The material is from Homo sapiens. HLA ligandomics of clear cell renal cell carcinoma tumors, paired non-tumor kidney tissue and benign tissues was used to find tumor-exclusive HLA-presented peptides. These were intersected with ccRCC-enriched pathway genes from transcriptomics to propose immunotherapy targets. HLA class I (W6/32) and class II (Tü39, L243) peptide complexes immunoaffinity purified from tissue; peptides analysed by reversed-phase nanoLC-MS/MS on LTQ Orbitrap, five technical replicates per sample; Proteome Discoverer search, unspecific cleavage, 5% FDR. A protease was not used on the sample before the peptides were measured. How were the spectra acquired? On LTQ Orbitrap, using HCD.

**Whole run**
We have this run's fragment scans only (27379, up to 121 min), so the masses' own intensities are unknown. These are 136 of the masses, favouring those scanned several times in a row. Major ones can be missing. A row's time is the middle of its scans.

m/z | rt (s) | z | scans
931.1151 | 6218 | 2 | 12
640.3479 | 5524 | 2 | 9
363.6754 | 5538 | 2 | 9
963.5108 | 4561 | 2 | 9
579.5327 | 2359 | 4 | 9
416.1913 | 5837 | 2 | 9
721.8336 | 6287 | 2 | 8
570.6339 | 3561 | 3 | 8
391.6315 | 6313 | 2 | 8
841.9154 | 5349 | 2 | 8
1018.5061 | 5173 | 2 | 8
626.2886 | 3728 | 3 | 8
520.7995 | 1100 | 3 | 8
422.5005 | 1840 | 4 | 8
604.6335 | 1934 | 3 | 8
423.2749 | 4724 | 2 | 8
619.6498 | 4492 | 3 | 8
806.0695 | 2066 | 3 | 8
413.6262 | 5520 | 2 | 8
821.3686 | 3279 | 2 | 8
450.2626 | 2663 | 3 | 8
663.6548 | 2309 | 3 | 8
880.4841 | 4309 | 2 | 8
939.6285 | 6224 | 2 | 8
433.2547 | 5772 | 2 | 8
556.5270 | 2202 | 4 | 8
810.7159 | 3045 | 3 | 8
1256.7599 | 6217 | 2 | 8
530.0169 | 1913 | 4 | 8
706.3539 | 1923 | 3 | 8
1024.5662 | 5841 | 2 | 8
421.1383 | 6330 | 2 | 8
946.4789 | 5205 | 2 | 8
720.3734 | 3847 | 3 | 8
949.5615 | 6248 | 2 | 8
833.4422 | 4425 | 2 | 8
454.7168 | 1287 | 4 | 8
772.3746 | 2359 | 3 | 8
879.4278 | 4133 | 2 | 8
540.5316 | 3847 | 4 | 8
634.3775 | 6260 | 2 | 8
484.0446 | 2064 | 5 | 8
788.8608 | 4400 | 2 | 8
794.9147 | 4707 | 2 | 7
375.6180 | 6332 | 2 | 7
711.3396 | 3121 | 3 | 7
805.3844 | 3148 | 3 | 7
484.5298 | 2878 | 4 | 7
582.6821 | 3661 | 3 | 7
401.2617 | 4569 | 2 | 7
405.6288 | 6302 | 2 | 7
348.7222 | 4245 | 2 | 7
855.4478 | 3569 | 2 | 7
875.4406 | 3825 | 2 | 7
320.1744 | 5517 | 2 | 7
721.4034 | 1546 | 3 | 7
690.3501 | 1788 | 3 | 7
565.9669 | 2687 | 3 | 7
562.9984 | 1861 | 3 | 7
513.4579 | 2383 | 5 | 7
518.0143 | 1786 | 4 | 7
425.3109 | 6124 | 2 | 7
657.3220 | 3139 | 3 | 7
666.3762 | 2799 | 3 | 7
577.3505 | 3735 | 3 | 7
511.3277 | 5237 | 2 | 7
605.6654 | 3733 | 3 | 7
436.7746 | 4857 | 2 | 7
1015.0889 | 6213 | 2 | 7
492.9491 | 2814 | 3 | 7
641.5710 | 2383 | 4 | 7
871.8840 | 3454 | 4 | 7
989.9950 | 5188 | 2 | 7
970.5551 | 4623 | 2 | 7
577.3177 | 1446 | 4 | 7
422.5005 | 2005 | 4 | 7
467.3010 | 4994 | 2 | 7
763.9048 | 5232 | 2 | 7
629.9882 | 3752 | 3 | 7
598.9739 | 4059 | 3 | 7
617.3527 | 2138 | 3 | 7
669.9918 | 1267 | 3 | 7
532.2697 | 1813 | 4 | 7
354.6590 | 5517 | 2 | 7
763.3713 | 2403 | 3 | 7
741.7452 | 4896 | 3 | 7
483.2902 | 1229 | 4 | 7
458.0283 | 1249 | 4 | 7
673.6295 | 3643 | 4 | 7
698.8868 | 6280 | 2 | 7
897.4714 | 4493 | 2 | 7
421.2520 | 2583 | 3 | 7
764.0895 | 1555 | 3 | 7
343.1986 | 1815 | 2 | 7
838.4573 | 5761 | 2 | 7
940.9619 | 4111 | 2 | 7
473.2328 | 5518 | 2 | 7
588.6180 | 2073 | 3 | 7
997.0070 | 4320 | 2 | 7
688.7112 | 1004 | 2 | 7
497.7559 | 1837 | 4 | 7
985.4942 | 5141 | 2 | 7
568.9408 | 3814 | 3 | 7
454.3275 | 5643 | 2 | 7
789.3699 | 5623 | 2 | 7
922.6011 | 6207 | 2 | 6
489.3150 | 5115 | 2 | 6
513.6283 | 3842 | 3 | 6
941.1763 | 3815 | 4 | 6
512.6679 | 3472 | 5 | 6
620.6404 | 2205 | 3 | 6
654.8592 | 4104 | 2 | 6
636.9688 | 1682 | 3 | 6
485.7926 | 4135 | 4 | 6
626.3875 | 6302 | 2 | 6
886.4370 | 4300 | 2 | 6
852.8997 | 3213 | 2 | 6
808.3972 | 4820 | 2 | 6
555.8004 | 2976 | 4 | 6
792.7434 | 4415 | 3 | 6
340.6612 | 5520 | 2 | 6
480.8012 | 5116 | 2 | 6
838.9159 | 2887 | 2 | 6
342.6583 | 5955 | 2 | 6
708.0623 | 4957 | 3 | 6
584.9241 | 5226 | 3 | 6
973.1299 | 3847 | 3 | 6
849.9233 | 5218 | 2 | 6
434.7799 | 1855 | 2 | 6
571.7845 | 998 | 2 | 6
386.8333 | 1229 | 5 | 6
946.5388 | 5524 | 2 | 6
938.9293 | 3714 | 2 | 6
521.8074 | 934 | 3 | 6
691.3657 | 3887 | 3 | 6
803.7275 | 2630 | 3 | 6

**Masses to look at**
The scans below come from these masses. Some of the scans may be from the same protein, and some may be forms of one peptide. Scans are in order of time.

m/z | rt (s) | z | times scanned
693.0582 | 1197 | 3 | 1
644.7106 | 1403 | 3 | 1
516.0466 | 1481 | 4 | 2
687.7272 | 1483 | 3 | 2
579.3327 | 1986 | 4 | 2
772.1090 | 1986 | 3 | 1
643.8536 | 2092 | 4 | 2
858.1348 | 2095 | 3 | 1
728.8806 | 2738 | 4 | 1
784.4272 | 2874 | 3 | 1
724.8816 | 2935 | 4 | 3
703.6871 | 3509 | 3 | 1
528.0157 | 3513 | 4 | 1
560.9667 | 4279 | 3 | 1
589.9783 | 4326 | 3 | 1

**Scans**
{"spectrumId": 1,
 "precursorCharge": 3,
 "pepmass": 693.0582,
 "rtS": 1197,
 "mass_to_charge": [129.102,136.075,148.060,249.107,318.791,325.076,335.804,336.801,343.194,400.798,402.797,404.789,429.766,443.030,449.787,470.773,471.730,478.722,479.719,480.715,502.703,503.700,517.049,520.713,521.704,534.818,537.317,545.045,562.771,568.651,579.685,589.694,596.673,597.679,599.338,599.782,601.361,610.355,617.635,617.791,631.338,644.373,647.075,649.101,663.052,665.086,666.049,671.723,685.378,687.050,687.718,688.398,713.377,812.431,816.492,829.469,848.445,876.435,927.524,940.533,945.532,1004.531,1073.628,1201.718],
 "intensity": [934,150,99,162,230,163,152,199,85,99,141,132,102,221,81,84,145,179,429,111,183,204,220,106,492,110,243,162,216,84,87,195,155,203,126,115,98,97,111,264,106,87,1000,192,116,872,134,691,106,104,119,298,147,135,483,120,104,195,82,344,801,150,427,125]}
Likeliest peptide: M(+15.99)PVRNVYKKEKARVITE
Confidence: 99%
Protein: Large ribosomal subunit protein eL13 (RPL13, P26373)
Fragment assignments:
imm Y 136.075
y1 148.060
y2 249.107
y9^2+ 537.317
y10^2+ 601.361
b10^2+ 631.338
p-CH4SO^3+ 671.723
a6 685.378
p-H2O^3+ 687.050
y6 688.398
b6 713.377
y7 816.492
a7 848.445
b7 876.435
y8-H2O 927.524
b8-CH4SO 940.533
y8 945.532
b8 1004.531
y9 1073.628
y10 1201.718

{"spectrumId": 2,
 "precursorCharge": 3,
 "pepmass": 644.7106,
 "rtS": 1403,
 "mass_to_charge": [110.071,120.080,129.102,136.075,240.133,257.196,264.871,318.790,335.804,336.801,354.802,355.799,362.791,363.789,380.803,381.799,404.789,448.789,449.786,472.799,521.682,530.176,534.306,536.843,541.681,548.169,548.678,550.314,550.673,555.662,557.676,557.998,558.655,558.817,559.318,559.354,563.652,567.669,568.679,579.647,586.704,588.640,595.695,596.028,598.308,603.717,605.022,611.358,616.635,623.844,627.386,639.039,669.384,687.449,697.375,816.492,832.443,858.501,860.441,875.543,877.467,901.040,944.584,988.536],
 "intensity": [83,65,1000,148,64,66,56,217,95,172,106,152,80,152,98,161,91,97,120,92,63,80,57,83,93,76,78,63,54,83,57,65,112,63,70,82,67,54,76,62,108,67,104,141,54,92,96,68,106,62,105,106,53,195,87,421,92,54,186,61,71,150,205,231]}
Likeliest peptide: MPVRNVYKKEKARVIT
Confidence: 99%
Protein: Large ribosomal subunit protein eL13 (RPL13, P26373)
Fragment assignments:
imm Y 136.075
y8^2+ 472.799
y9^2+ 536.843
b9^2+ 558.817
b9^2+ iso1 559.318
y5 559.354
y14^3+ 568.679
b5 598.308
p-NH3^3+ 639.039
a6 669.384
y6 687.449
b6 697.375
y7 816.492
a7 832.443
b7 860.441
y15^2+ 901.040
y8 944.584
b8 988.536

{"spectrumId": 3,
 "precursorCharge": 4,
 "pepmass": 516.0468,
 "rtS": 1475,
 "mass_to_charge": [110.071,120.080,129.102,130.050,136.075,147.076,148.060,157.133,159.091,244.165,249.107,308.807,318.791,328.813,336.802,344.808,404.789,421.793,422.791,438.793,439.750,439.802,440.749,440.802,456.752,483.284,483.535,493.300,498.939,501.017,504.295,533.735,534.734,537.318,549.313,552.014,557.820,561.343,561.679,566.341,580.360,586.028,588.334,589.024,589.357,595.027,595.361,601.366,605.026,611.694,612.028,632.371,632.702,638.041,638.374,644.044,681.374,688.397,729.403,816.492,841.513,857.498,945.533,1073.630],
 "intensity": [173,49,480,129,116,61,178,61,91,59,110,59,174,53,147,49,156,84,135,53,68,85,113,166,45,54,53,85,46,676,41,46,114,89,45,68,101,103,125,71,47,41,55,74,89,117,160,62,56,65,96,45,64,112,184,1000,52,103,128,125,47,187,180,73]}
Relative to scan 1, this peptide measures about 15.99 Da lighter. The peaks in common include that scan's y1, y2, y6, y7, y8, y9, y9^2+ and y10^2+.
Likeliest peptide: MPVRNVYKKEKARVITE
Confidence: 99%
Protein: Large ribosomal subunit protein eL13 (RPL13, P26373)
Fragment assignments:
y1-H2O 130.050
imm Y 136.075
y1 148.060
y2 249.107
y16^4+ 483.284
y16^4+ iso1 483.535
y9^2+ 537.318
int PVRNV 566.341
y10^2+ 601.366
b15^3+ 605.026
y15^3+ 611.694
y15^3+ iso1 612.028
y16^3+ 644.044
y6 688.397
int PVRNVY 729.403
y7 816.492
y8 945.533
y9 1073.630

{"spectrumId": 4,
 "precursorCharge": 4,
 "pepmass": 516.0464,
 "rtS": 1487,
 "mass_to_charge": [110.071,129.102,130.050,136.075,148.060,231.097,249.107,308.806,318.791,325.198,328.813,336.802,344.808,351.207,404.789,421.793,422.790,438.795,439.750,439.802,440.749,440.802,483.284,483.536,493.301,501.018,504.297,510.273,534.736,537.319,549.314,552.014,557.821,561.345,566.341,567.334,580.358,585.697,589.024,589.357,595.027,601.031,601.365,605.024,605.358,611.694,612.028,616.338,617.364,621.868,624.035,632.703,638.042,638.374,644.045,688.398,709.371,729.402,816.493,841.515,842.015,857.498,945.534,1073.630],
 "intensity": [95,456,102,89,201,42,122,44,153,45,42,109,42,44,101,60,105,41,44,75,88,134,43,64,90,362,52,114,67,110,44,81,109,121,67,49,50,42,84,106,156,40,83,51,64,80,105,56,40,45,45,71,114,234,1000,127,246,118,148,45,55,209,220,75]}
Same precursor as scan 3 and at about the same time. Shared peaks include that scan's y7, y8, y9, y9^2+, y10^2+, y15^3+, y16^3+ and y16^4+.
Likeliest peptide: MPVRNVYKKEKARVITE
Confidence: 99%
Protein: Large ribosomal subunit protein eL13 (RPL13, P26373)
Fragment assignments:
y1-H2O 130.050
imm Y 136.075
y1 148.060
y2-H2O 231.097
y2 249.107
y16^4+ 483.284
y16^4+ iso1 483.536
y9^2+ 537.319
int PVRNV 566.341
b14^3+ 567.334
y10^2+ 601.365
b15^3+ 605.024
b15^3+ iso1 605.358
y15^3+ 611.694
y15^3+ iso1 612.028
y5 617.364
y16^3+ 644.045
y6 688.398
int PVRNVY 729.402
y7 816.493
y8 945.534
y9 1073.630

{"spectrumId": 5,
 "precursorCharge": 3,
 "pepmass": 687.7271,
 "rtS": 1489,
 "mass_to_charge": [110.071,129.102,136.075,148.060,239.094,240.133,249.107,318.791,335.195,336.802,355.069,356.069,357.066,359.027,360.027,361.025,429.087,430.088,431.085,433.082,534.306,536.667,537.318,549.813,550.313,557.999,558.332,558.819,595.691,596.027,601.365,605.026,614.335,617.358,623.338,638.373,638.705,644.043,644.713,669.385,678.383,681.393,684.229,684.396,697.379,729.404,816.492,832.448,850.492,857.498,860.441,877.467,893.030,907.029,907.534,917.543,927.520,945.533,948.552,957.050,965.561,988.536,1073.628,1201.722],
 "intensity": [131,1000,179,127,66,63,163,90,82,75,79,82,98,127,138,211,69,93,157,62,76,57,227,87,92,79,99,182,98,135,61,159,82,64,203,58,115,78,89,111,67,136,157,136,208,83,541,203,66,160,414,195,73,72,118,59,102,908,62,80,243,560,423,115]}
Same neutral mass as scan 3, at another charge and at about the same time. Recurring here: scan 3's y1, y2, y7, y8, y9, y9^2+, y10^2+ and y16^3+.
Likeliest peptide: MPVRNVYKKEKARVITE
Confidence: 99%
Protein: Large ribosomal subunit protein eL13 (RPL13, P26373)
Fragment assignments:
imm Y 136.075
y1 148.060
y2 249.107
y9^2+ 537.318
b9-H2O^2+ 549.813
b9-H2O^2+ iso1 550.313
b9^2+ 558.819
y10^2+ 601.365
b10-H2O^2+ 614.335
y5 617.358
b10^2+ 623.338
y16^3+ 644.043
a6 669.385
b11-H2O^2+ 678.383
b6 697.379
int PVRNVY 729.404
y7 816.492
a7 832.448
b14^2+ 850.492
b7 860.441
b15^2+ 907.029
b15^2+ iso1 907.534
y8-H2O 927.520
y8 945.533
b16-H2O^2+ 948.552
y16-NH3^2+ 957.050
y16^2+ 965.561
b8 988.536
y9 1073.628
y10 1201.722

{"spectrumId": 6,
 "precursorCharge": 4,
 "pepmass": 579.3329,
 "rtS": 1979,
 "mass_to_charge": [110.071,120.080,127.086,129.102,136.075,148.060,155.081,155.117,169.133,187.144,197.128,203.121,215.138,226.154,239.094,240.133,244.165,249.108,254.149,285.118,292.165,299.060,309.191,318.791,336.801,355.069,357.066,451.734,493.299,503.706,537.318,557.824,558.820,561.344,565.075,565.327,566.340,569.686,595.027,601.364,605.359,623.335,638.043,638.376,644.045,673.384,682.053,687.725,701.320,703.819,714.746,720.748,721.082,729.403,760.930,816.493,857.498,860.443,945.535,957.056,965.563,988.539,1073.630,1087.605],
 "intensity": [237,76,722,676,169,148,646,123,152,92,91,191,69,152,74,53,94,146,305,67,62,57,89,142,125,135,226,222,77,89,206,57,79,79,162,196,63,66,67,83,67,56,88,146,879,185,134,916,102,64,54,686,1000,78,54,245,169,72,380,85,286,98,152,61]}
Relative to scan 5, this peptide measures about 253.14 Da heavier. Shared peaks include that scan's y2, y7, y8, y9, y9^2+, y10^2+, y16^2+ and y16^3+.
Likeliest peptide: GPVMPVRNVYKKEKARVITE
Confidence: 90%
Protein: Large ribosomal subunit protein eL13 (RPL13, P26373)
Fragment assignments:
a2 127.086
imm Y 136.075
y1 148.060
b2 155.081
int PV-CO 169.133
int IT-CO 187.144
int PV 197.128
int IT 215.138
a3 226.154
y2 249.108
b3 254.149
int YK 292.165
y9^2+ 537.318
y19^4+ 565.075
y19^4+ iso1 565.327
int PVRNV 566.340
y10^2+ 601.364
y16^3+ 644.045
y17^3+ 687.725
y18^3+ 720.748
y18^3+ iso1 721.082
int PVRNVY 729.403
y7 816.493
y8 945.535
y16-NH3^2+ 957.056
y16^2+ 965.563
y9 1073.630

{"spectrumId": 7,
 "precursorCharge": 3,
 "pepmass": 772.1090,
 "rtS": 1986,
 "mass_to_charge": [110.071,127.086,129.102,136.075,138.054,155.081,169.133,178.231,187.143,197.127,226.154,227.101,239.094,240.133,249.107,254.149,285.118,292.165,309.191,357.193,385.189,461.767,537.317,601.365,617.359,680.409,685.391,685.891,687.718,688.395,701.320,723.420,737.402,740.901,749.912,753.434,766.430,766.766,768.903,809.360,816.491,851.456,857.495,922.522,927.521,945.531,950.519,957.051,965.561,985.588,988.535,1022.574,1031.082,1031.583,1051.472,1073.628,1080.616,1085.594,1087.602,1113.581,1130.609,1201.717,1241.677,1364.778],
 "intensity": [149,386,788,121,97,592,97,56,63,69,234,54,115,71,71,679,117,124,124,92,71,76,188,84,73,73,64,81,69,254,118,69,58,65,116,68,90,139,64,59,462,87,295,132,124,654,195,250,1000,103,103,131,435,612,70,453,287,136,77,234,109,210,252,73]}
The same neutral mass as scan 6, at another charge and at about the same time. The peaks in common include that scan's b3, y2, y7, y8, y9, y9^2+, y10^2+ and y16^2+.
Likeliest peptide: GPVMPVRNVYKKEKARVITE
Confidence: 99%
Protein: Large ribosomal subunit protein eL13 (RPL13, P26373)
Fragment assignments:
a2 127.086
imm Y 136.075
b2 155.081
int PV-CO 169.133
int PV 197.127
a3 226.154
y2 249.107
b3 254.149
int YK 292.165
a4 357.193
b4 385.189
y9^2+ 537.317
y10^2+ 601.365
y5 617.359
b12^2+ 685.391
b12^2+ iso1 685.891
y6 688.395
y12-H2O^2+ 723.420
b13-H2O^2+ 740.901
b13^2+ 749.912
p-NH3^3+ 766.430
p-NH3^3+ iso1 766.766
y7 816.491
b8 851.456
a9 922.522
b16^2+ 927.521
y8 945.531
b9 950.519
y16-NH3^2+ 957.051
y16^2+ 965.561
y17-NH3^2+ 1022.574
y17^2+ 1031.082
y17^2+ iso1 1031.583
y9 1073.628
y18^2+ 1080.616
a10 1085.594
b10 1113.581
y10 1201.717
b11 1241.677
y11 1364.778

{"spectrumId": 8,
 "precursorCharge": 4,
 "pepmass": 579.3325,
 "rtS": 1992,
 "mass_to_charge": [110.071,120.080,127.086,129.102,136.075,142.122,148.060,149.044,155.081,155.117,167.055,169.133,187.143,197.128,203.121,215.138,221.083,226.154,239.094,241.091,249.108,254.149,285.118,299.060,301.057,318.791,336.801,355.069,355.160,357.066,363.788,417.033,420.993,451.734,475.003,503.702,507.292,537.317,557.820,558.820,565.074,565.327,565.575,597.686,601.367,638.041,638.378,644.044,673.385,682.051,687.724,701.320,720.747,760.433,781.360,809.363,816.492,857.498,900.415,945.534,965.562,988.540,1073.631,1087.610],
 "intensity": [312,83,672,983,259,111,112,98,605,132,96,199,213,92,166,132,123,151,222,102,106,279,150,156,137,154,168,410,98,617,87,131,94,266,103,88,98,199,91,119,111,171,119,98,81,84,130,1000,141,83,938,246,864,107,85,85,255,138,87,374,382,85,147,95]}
Same precursor as scan 6 and at about the same time. Shared peaks include scan 6's y9, y9^2+, y10^2+, y16^2+, y16^3+, y17^3+, y18^3+ and y19^4+.
Likeliest peptide: GPVMPVRNVYKKEKARVITE
Confidence: 90%
Protein: Large ribosomal subunit protein eL13 (RPL13, P26373)
Fragment assignments:
a2 127.086
imm Y 136.075
y1 148.060
b2 155.081
int PV-CO 169.133
int IT-CO 187.143
int PV 197.128
int IT 215.138
a3 226.154
y2 249.108
b3 254.149
y9^2+ 537.317
y19^4+ 565.074
y19^4+ iso1 565.327
y19^4+ iso2 565.575
y10^2+ 601.367
y16^3+ 644.044
y17^3+ 687.724
y18^3+ 720.747
y7 816.492
y8 945.534
y16^2+ 965.562
y9 1073.631

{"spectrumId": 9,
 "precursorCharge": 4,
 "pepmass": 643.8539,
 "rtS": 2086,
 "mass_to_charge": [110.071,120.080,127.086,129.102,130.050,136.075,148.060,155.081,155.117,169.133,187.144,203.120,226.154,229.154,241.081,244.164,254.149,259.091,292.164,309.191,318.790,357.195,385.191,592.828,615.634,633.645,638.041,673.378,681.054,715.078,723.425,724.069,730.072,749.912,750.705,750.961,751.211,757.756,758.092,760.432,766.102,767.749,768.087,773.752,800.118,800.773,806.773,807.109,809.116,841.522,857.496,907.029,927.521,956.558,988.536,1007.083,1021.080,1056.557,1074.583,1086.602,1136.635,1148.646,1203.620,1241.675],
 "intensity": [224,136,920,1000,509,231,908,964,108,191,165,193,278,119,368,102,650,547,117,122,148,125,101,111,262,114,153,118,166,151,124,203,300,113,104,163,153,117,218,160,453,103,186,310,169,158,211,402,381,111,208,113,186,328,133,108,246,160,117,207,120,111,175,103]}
Relative to scan 7, this peptide measures about 258.08 Da heavier. Recurring here: scan 7's b2, b3, b4, b11, b13^2+ and b16^2+. Moved by the same mass: scan 7's y7 to 1074.583 (y9 here), y8 to 1203.620 (y10 here).
Likeliest peptide: GPVMPVRNVYKKEKARVITEEE
Confidence: 90%
Protein: Large ribosomal subunit protein eL13 (RPL13, P26373)
Fragment assignments:
a2 127.086
y1-H2O 130.050
imm Y 136.075
y1 148.060
b2 155.081
a3 226.154
b3 254.149
y2-H2O 259.091
int YK 292.164
a4 357.195
b4 385.191
y18^3+ 730.072
b13^2+ 749.912
b20^3+ 766.102
y19^3+ 773.752
y20^3+ 806.773
y20^3+ iso1 807.109
b21^3+ 809.116
b16^2+ 927.521
y9-H2O 1056.557
y9 1074.583
b20^2+ 1148.646
y10 1203.620
b11 1241.675

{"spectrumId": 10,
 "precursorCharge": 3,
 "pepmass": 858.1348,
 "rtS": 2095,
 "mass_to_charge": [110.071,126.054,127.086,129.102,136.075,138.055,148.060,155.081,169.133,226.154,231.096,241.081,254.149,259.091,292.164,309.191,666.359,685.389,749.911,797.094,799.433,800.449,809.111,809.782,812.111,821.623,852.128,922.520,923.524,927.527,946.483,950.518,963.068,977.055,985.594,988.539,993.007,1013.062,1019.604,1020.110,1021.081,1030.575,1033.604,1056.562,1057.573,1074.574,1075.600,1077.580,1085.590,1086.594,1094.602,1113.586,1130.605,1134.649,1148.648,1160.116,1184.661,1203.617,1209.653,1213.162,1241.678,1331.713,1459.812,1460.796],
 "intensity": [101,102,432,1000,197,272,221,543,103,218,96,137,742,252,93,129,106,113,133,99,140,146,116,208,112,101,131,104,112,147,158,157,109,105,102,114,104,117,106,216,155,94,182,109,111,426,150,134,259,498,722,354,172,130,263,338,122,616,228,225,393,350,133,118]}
The same neutral mass as scan 9, at another charge and at about the same time. Shared peaks include that scan's b3, b11, b13^2+, b16^2+, b20^2+, y1, y9 and y10.
Likeliest peptide: GPVMPVRNVYKKEKARVITEEE
Confidence: 99%
Protein: Large ribosomal subunit protein eL13 (RPL13, P26373)
Fragment assignments:
a2 127.086
imm Y 136.075
y1 148.060
b2 155.081
a3 226.154
int TE 231.096
b3 254.149
y2-H2O 259.091
int YK 292.164
y11^2+ 666.359
b12^2+ 685.389
b13^2+ 749.911
p-H2O^3+ 852.128
a9 922.520
a9 iso1 923.524
b16^2+ 927.527
y8 946.483
b9 950.518
b17^2+ 977.055
b18^2+ 1033.604
y9-H2O 1056.562
y9-H2O iso1 1057.573
y9 1074.574
y18-H2O^2+ 1085.590
y18^2+ 1094.602
b10 1113.586
b20^2+ 1148.648
y19^2+ 1160.116
y10 1203.617
y20^2+ 1209.653
b21^2+ 1213.162
b11 1241.678
y11 1331.713
y12 1459.812

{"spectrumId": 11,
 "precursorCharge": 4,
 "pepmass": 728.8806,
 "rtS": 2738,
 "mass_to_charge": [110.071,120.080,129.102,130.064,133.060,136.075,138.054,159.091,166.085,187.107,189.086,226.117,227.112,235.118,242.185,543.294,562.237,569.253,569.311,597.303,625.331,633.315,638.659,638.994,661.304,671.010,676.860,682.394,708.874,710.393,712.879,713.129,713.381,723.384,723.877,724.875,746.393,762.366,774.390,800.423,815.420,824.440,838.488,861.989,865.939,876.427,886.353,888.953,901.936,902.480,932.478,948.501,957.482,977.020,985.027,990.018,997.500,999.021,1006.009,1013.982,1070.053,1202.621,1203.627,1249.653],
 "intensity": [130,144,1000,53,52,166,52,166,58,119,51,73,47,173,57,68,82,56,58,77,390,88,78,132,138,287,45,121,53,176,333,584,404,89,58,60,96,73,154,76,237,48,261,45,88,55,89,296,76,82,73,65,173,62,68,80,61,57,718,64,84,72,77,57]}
Likeliest peptide: SRNGM(+15.99)VLKPHFHKDWQRRVATWF
Confidence: 90%
Protein: Large ribosomal subunit protein eL13 (RPL13, P26373)
Fragment assignments:
imm H 110.071
imm F 120.080
imm W 159.091
y1 166.085
b2-NH3 227.112
b5 562.237
y9^2+ 625.331
a6 633.315
y14^3+ 638.659
y14^3+ iso1 638.994
b6 661.304
y15^3+ 671.010
b7-CH4SO 710.393
p-CH4SO^4+ 712.879
p-CH4SO^4+ iso1 713.129
p-CH4SO^4+ iso2 713.381
a7 746.393
int PHFHKD 762.366
b7 774.390
y12^2+ 815.420
b8-CH4SO 838.488
y13^2+ 888.953
b8 902.480
y14^2+ 957.482
y15-NH3^2+ 997.500
y15^2+ 1006.009
y16^2+ 1070.053
y9 1249.653

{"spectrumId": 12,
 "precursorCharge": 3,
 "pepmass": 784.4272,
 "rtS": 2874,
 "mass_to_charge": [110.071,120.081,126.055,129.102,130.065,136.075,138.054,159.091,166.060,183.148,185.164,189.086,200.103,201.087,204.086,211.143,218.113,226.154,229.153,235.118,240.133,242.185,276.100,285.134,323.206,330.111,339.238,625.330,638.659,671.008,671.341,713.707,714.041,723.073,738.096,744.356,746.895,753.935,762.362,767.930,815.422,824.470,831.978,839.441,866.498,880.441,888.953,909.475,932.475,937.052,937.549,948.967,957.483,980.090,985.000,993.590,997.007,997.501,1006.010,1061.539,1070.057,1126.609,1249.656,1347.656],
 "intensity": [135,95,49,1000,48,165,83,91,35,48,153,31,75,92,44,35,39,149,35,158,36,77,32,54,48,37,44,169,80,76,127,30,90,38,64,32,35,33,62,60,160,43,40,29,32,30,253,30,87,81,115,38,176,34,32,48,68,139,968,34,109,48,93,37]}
Compared with scan 11, this peptide measures about 561.23 Da lighter. The peaks in common include that scan's y9, y9^2+, y12^2+, y13^2+, y14^2+, y15^2+, y15^3+ and y16^2+.
Likeliest peptide: VLKPHFHKDWQRRVATWF
Confidence: 90%
Protein: Large ribosomal subunit protein eL13 (RPL13, P26373)
Fragment assignments:
imm H 110.071
imm F 120.081
imm W 159.091
a2 185.164
b4-NH3^2+ 211.143
int KP 226.154
int PH 235.118
int LK 242.185
int HF 285.134
int LKP 339.238
y9^2+ 625.330
y15^3+ 671.008
y15^3+ iso1 671.341
y16^3+ 713.707
y11^2+ 746.895
int PHFHKD 762.362
y12^2+ 815.422
y13-NH3^2+ 880.441
y13^2+ 888.953
y14-NH3^2+ 948.967
y14^2+ 957.483
y15-H2O^2+ 997.007
y15-NH3^2+ 997.501
y15^2+ 1006.010
y16-NH3^2+ 1061.539
y16^2+ 1070.057
y17^2+ 1126.609
y9 1249.656
y10-NH3 1347.656

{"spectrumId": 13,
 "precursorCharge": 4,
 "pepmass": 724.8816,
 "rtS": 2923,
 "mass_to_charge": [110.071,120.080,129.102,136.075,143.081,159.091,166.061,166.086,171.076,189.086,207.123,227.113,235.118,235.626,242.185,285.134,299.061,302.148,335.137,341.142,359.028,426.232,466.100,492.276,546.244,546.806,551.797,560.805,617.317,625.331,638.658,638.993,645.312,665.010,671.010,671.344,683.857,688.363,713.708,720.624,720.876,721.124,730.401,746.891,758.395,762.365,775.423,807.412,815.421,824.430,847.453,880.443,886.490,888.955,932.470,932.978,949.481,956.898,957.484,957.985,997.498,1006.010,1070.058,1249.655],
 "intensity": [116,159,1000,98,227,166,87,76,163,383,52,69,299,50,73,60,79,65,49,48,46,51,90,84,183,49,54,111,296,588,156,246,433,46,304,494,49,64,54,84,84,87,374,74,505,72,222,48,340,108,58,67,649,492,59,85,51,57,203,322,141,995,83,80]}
Relative to scan 11, this peptide measures about 16.00 Da lighter. Recurring here: scan 11's y9^2+, y12^2+, y13^2+, y14^2+, y14^3+, y15^2+, y15^3+ and y16^2+. Moved by the same mass: scan 11's b5 to 546.244, b6 to 645.312, b7 to 758.395, b8 to 886.490.
Likeliest peptide: SRNGMVLKPHFHKDWQRRVATWF
Confidence: 90%
Protein: Large ribosomal subunit protein eL13 (RPL13, P26373)
Fragment assignments:
imm H 110.071
imm F 120.080
imm W 159.091
y1 166.086
int PH-CO 207.123
b2-NH3 227.113
int PH 235.118
int LK 242.185
int HF 285.134
b9^2+ 492.276
b5 546.244
b10-H2O^2+ 551.797
b10^2+ 560.805
a6 617.317
y9^2+ 625.331
y14^3+ 638.658
y14^3+ iso1 638.993
b6 645.312
y15^3+ 671.010
y15^3+ iso1 671.344
y16^3+ 713.708
p-NH3^4+ 720.624
p-NH3^4+ iso1 720.876
p-NH3^4+ iso2 721.124
a7 730.401
y11^2+ 746.891
b7 758.395
int PHFHKD 762.365
y12^2+ 815.421
b14^2+ 824.430
y13-NH3^2+ 880.443
b8 886.490
y13^2+ 888.955
y14^2+ 957.484
y14^2+ iso1 957.985
y15-NH3^2+ 997.498
y15^2+ 1006.010
y16^2+ 1070.058
y9 1249.655

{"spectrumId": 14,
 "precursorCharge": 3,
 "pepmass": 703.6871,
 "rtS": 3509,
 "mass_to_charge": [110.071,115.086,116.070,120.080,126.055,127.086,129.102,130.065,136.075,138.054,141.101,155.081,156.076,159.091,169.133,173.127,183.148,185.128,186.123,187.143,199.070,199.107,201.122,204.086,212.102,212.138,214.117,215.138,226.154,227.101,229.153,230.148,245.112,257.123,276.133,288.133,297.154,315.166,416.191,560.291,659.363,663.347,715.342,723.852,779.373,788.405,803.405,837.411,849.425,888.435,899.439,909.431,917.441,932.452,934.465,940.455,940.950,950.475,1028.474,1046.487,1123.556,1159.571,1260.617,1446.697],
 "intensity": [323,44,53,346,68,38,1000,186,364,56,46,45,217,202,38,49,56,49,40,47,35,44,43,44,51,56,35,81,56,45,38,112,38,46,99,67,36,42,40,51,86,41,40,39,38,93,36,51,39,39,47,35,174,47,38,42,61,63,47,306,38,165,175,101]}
Likeliest peptide: TKGTFQWTIEEEVRFTH
Confidence: 98%
Protein: Macrophage mannose receptor 1 (MRC1, P22897)
Fragment assignments:
imm H 110.071
imm F 120.080
y1 156.076
imm W 159.091
int KG 186.123
int TI-CO 187.143
b2-H2O 212.138
int TI 215.138
b2 230.148
y2 257.123
int FQ 276.133
int WT 288.133
int QWT 416.191
y4 560.291
y5 659.363
b6 663.347
y11-NH3^2+ 715.342
y11^2+ 723.852
y12-NH3^2+ 779.373
y6 788.405
b7 849.425
y7-H2O 899.439
y7 917.441
b8-H2O 932.452
y15^2+ 940.455
y15^2+ iso1 940.950
b8 950.475
y8-H2O 1028.474
y8 1046.487
y9 1159.571
y10 1260.617
y11 1446.697

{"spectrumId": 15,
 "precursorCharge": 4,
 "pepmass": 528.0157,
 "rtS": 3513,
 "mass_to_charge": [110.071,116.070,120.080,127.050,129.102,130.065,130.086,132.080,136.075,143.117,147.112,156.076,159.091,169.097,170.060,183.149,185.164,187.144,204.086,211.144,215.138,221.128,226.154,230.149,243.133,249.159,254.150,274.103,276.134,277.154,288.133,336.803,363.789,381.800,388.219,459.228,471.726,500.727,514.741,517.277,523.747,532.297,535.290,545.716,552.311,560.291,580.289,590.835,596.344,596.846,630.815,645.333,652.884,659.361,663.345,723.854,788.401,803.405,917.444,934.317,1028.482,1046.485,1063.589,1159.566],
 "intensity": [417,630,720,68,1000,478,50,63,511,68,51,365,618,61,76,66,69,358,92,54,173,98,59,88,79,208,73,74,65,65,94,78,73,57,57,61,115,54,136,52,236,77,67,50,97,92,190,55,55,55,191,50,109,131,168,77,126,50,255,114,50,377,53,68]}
Same neutral mass as scan 14, at another charge and at about the same time. Recurring here: that scan's y1, y4, y5, y6, y7, y8, y9 and y11^2+.
Likeliest peptide: TKGTFQWTIEEEVRFTH
Confidence: 99%
Protein: Macrophage mannose receptor 1 (MRC1, P22897)
Fragment assignments:
imm H 110.071
imm F 120.080
y1 156.076
imm W 159.091
int TI-CO 187.144
int TI 215.138
b2 230.149
int IE 243.133
int FQ 276.134
int WT 288.133
b4 388.219
y7^2+ 459.228
y8-H2O^2+ 514.741
b5-H2O 517.277
y8^2+ 523.747
b5 535.290
y4 560.291
y9^2+ 580.289
y10^2+ 630.815
b6-H2O 645.333
y5 659.361
b6 663.345
y11^2+ 723.854
y6 788.401
y7 917.444
y8-H2O 1028.482
y8 1046.485
y9 1159.566

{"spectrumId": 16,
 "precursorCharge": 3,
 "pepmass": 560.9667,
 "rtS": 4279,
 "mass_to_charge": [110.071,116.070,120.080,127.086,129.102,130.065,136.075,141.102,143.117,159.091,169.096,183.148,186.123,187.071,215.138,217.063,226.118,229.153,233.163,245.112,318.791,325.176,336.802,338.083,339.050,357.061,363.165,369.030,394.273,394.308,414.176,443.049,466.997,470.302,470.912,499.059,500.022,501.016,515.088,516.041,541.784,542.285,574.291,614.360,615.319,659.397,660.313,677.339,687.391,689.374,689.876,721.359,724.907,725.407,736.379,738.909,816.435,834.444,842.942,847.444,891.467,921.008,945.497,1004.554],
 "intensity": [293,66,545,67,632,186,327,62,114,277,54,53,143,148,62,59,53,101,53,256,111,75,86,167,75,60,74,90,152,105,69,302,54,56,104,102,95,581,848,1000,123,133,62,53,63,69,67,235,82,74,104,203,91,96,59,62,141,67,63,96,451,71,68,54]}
Likeliest peptide: KTNFWIGLFRNVEG
Confidence: 99%
Protein: Macrophage mannose receptor 1 (MRC1, P22897)
Fragment assignments:
imm F 120.080
imm W 159.091
y2-H2O 187.071
int TNF 363.165
y5 574.291
b5-NH3 660.313
b5 677.339
b11^2+ 689.374
b11^2+ iso1 689.876
y6 721.359
b12^2+ 738.909
y7-H2O 816.435
y7 834.444
b7 847.444
y8 891.467
y9 1004.554

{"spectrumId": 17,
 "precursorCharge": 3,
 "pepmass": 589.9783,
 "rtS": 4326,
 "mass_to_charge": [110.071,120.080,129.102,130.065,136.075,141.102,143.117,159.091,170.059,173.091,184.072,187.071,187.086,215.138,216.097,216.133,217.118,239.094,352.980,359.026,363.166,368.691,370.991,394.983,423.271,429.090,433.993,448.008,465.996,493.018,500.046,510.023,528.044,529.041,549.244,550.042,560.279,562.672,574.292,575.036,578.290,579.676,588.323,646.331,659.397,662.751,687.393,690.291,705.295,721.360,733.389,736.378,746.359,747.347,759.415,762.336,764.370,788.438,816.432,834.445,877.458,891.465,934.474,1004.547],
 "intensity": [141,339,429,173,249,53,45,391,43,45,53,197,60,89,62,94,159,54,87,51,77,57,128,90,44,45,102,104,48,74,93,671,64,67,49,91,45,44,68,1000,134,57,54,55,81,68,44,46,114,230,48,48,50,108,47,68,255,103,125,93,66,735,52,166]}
Relative to scan 16, this peptide measures about 87.03 Da heavier. The peaks in common include scan 16's y5, y6, y7, y8 and y9. Shifted by that mass: that scan's b5 to 764.370 (b6 here), b7 to 934.474 (b8 here).
Likeliest peptide: SKTNFWIGLFRNVEG
Confidence: 99%
Protein: Macrophage mannose receptor 1 (MRC1, P22897)
Fragment assignments:
imm F 120.080
imm W 159.091
y2-H2O 187.071
b2 216.133
int TNF 363.166
int TNFW 549.244
b5-H2O 560.279
y5 574.292
b5 578.290
y6 721.360
a6 736.378
b6-H2O 746.359
b6-NH3 747.347
b6 764.370
y7-H2O 816.432
y7 834.445
b7 877.458
y8 891.465
b8 934.474
y9 1004.547

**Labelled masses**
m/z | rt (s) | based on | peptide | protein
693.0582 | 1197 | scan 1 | M(+15.99)PVRNVYKKEKARVITE | RPL13
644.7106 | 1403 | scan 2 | MPVRNVYKKEKARVIT | RPL13
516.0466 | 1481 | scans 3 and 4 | MPVRNVYKKEKARVITE | RPL13
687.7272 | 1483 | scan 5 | MPVRNVYKKEKARVITE | RPL13
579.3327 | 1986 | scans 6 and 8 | GPVMPVRNVYKKEKARVITE | RPL13
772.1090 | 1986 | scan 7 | GPVMPVRNVYKKEKARVITE | RPL13
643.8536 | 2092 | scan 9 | GPVMPVRNVYKKEKARVITEEE | RPL13
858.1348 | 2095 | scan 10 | GPVMPVRNVYKKEKARVITEEE | RPL13
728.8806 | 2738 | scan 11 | SRNGM(+15.99)VLKPHFHKDWQRRVATWF | RPL13
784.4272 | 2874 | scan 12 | VLKPHFHKDWQRRVATWF | RPL13
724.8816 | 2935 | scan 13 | SRNGMVLKPHFHKDWQRRVATWF | RPL13
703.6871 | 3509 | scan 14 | TKGTFQWTIEEEVRFTH | MRC1
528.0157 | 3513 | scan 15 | TKGTFQWTIEEEVRFTH | MRC1
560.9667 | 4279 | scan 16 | KTNFWIGLFRNVEG | MRC1
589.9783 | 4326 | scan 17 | SKTNFWIGLFRNVEG | MRC1

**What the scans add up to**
- Scans 1, 2, 3, 4, 5, 6, 7, 8, 9, 10, 11, 12 and 13: 6 peptides of Large ribosomal subunit protein eL13 (RPL13, P26373). These scans cover residues 4-26 and 152-173 of its 211 residues.
- Scans 14, 15, 16 and 17: 3 peptides of Macrophage mannose receptor 1 (MRC1, P22897). These scans cover residues 572-588 and 1291-1305 of its 1456 residues.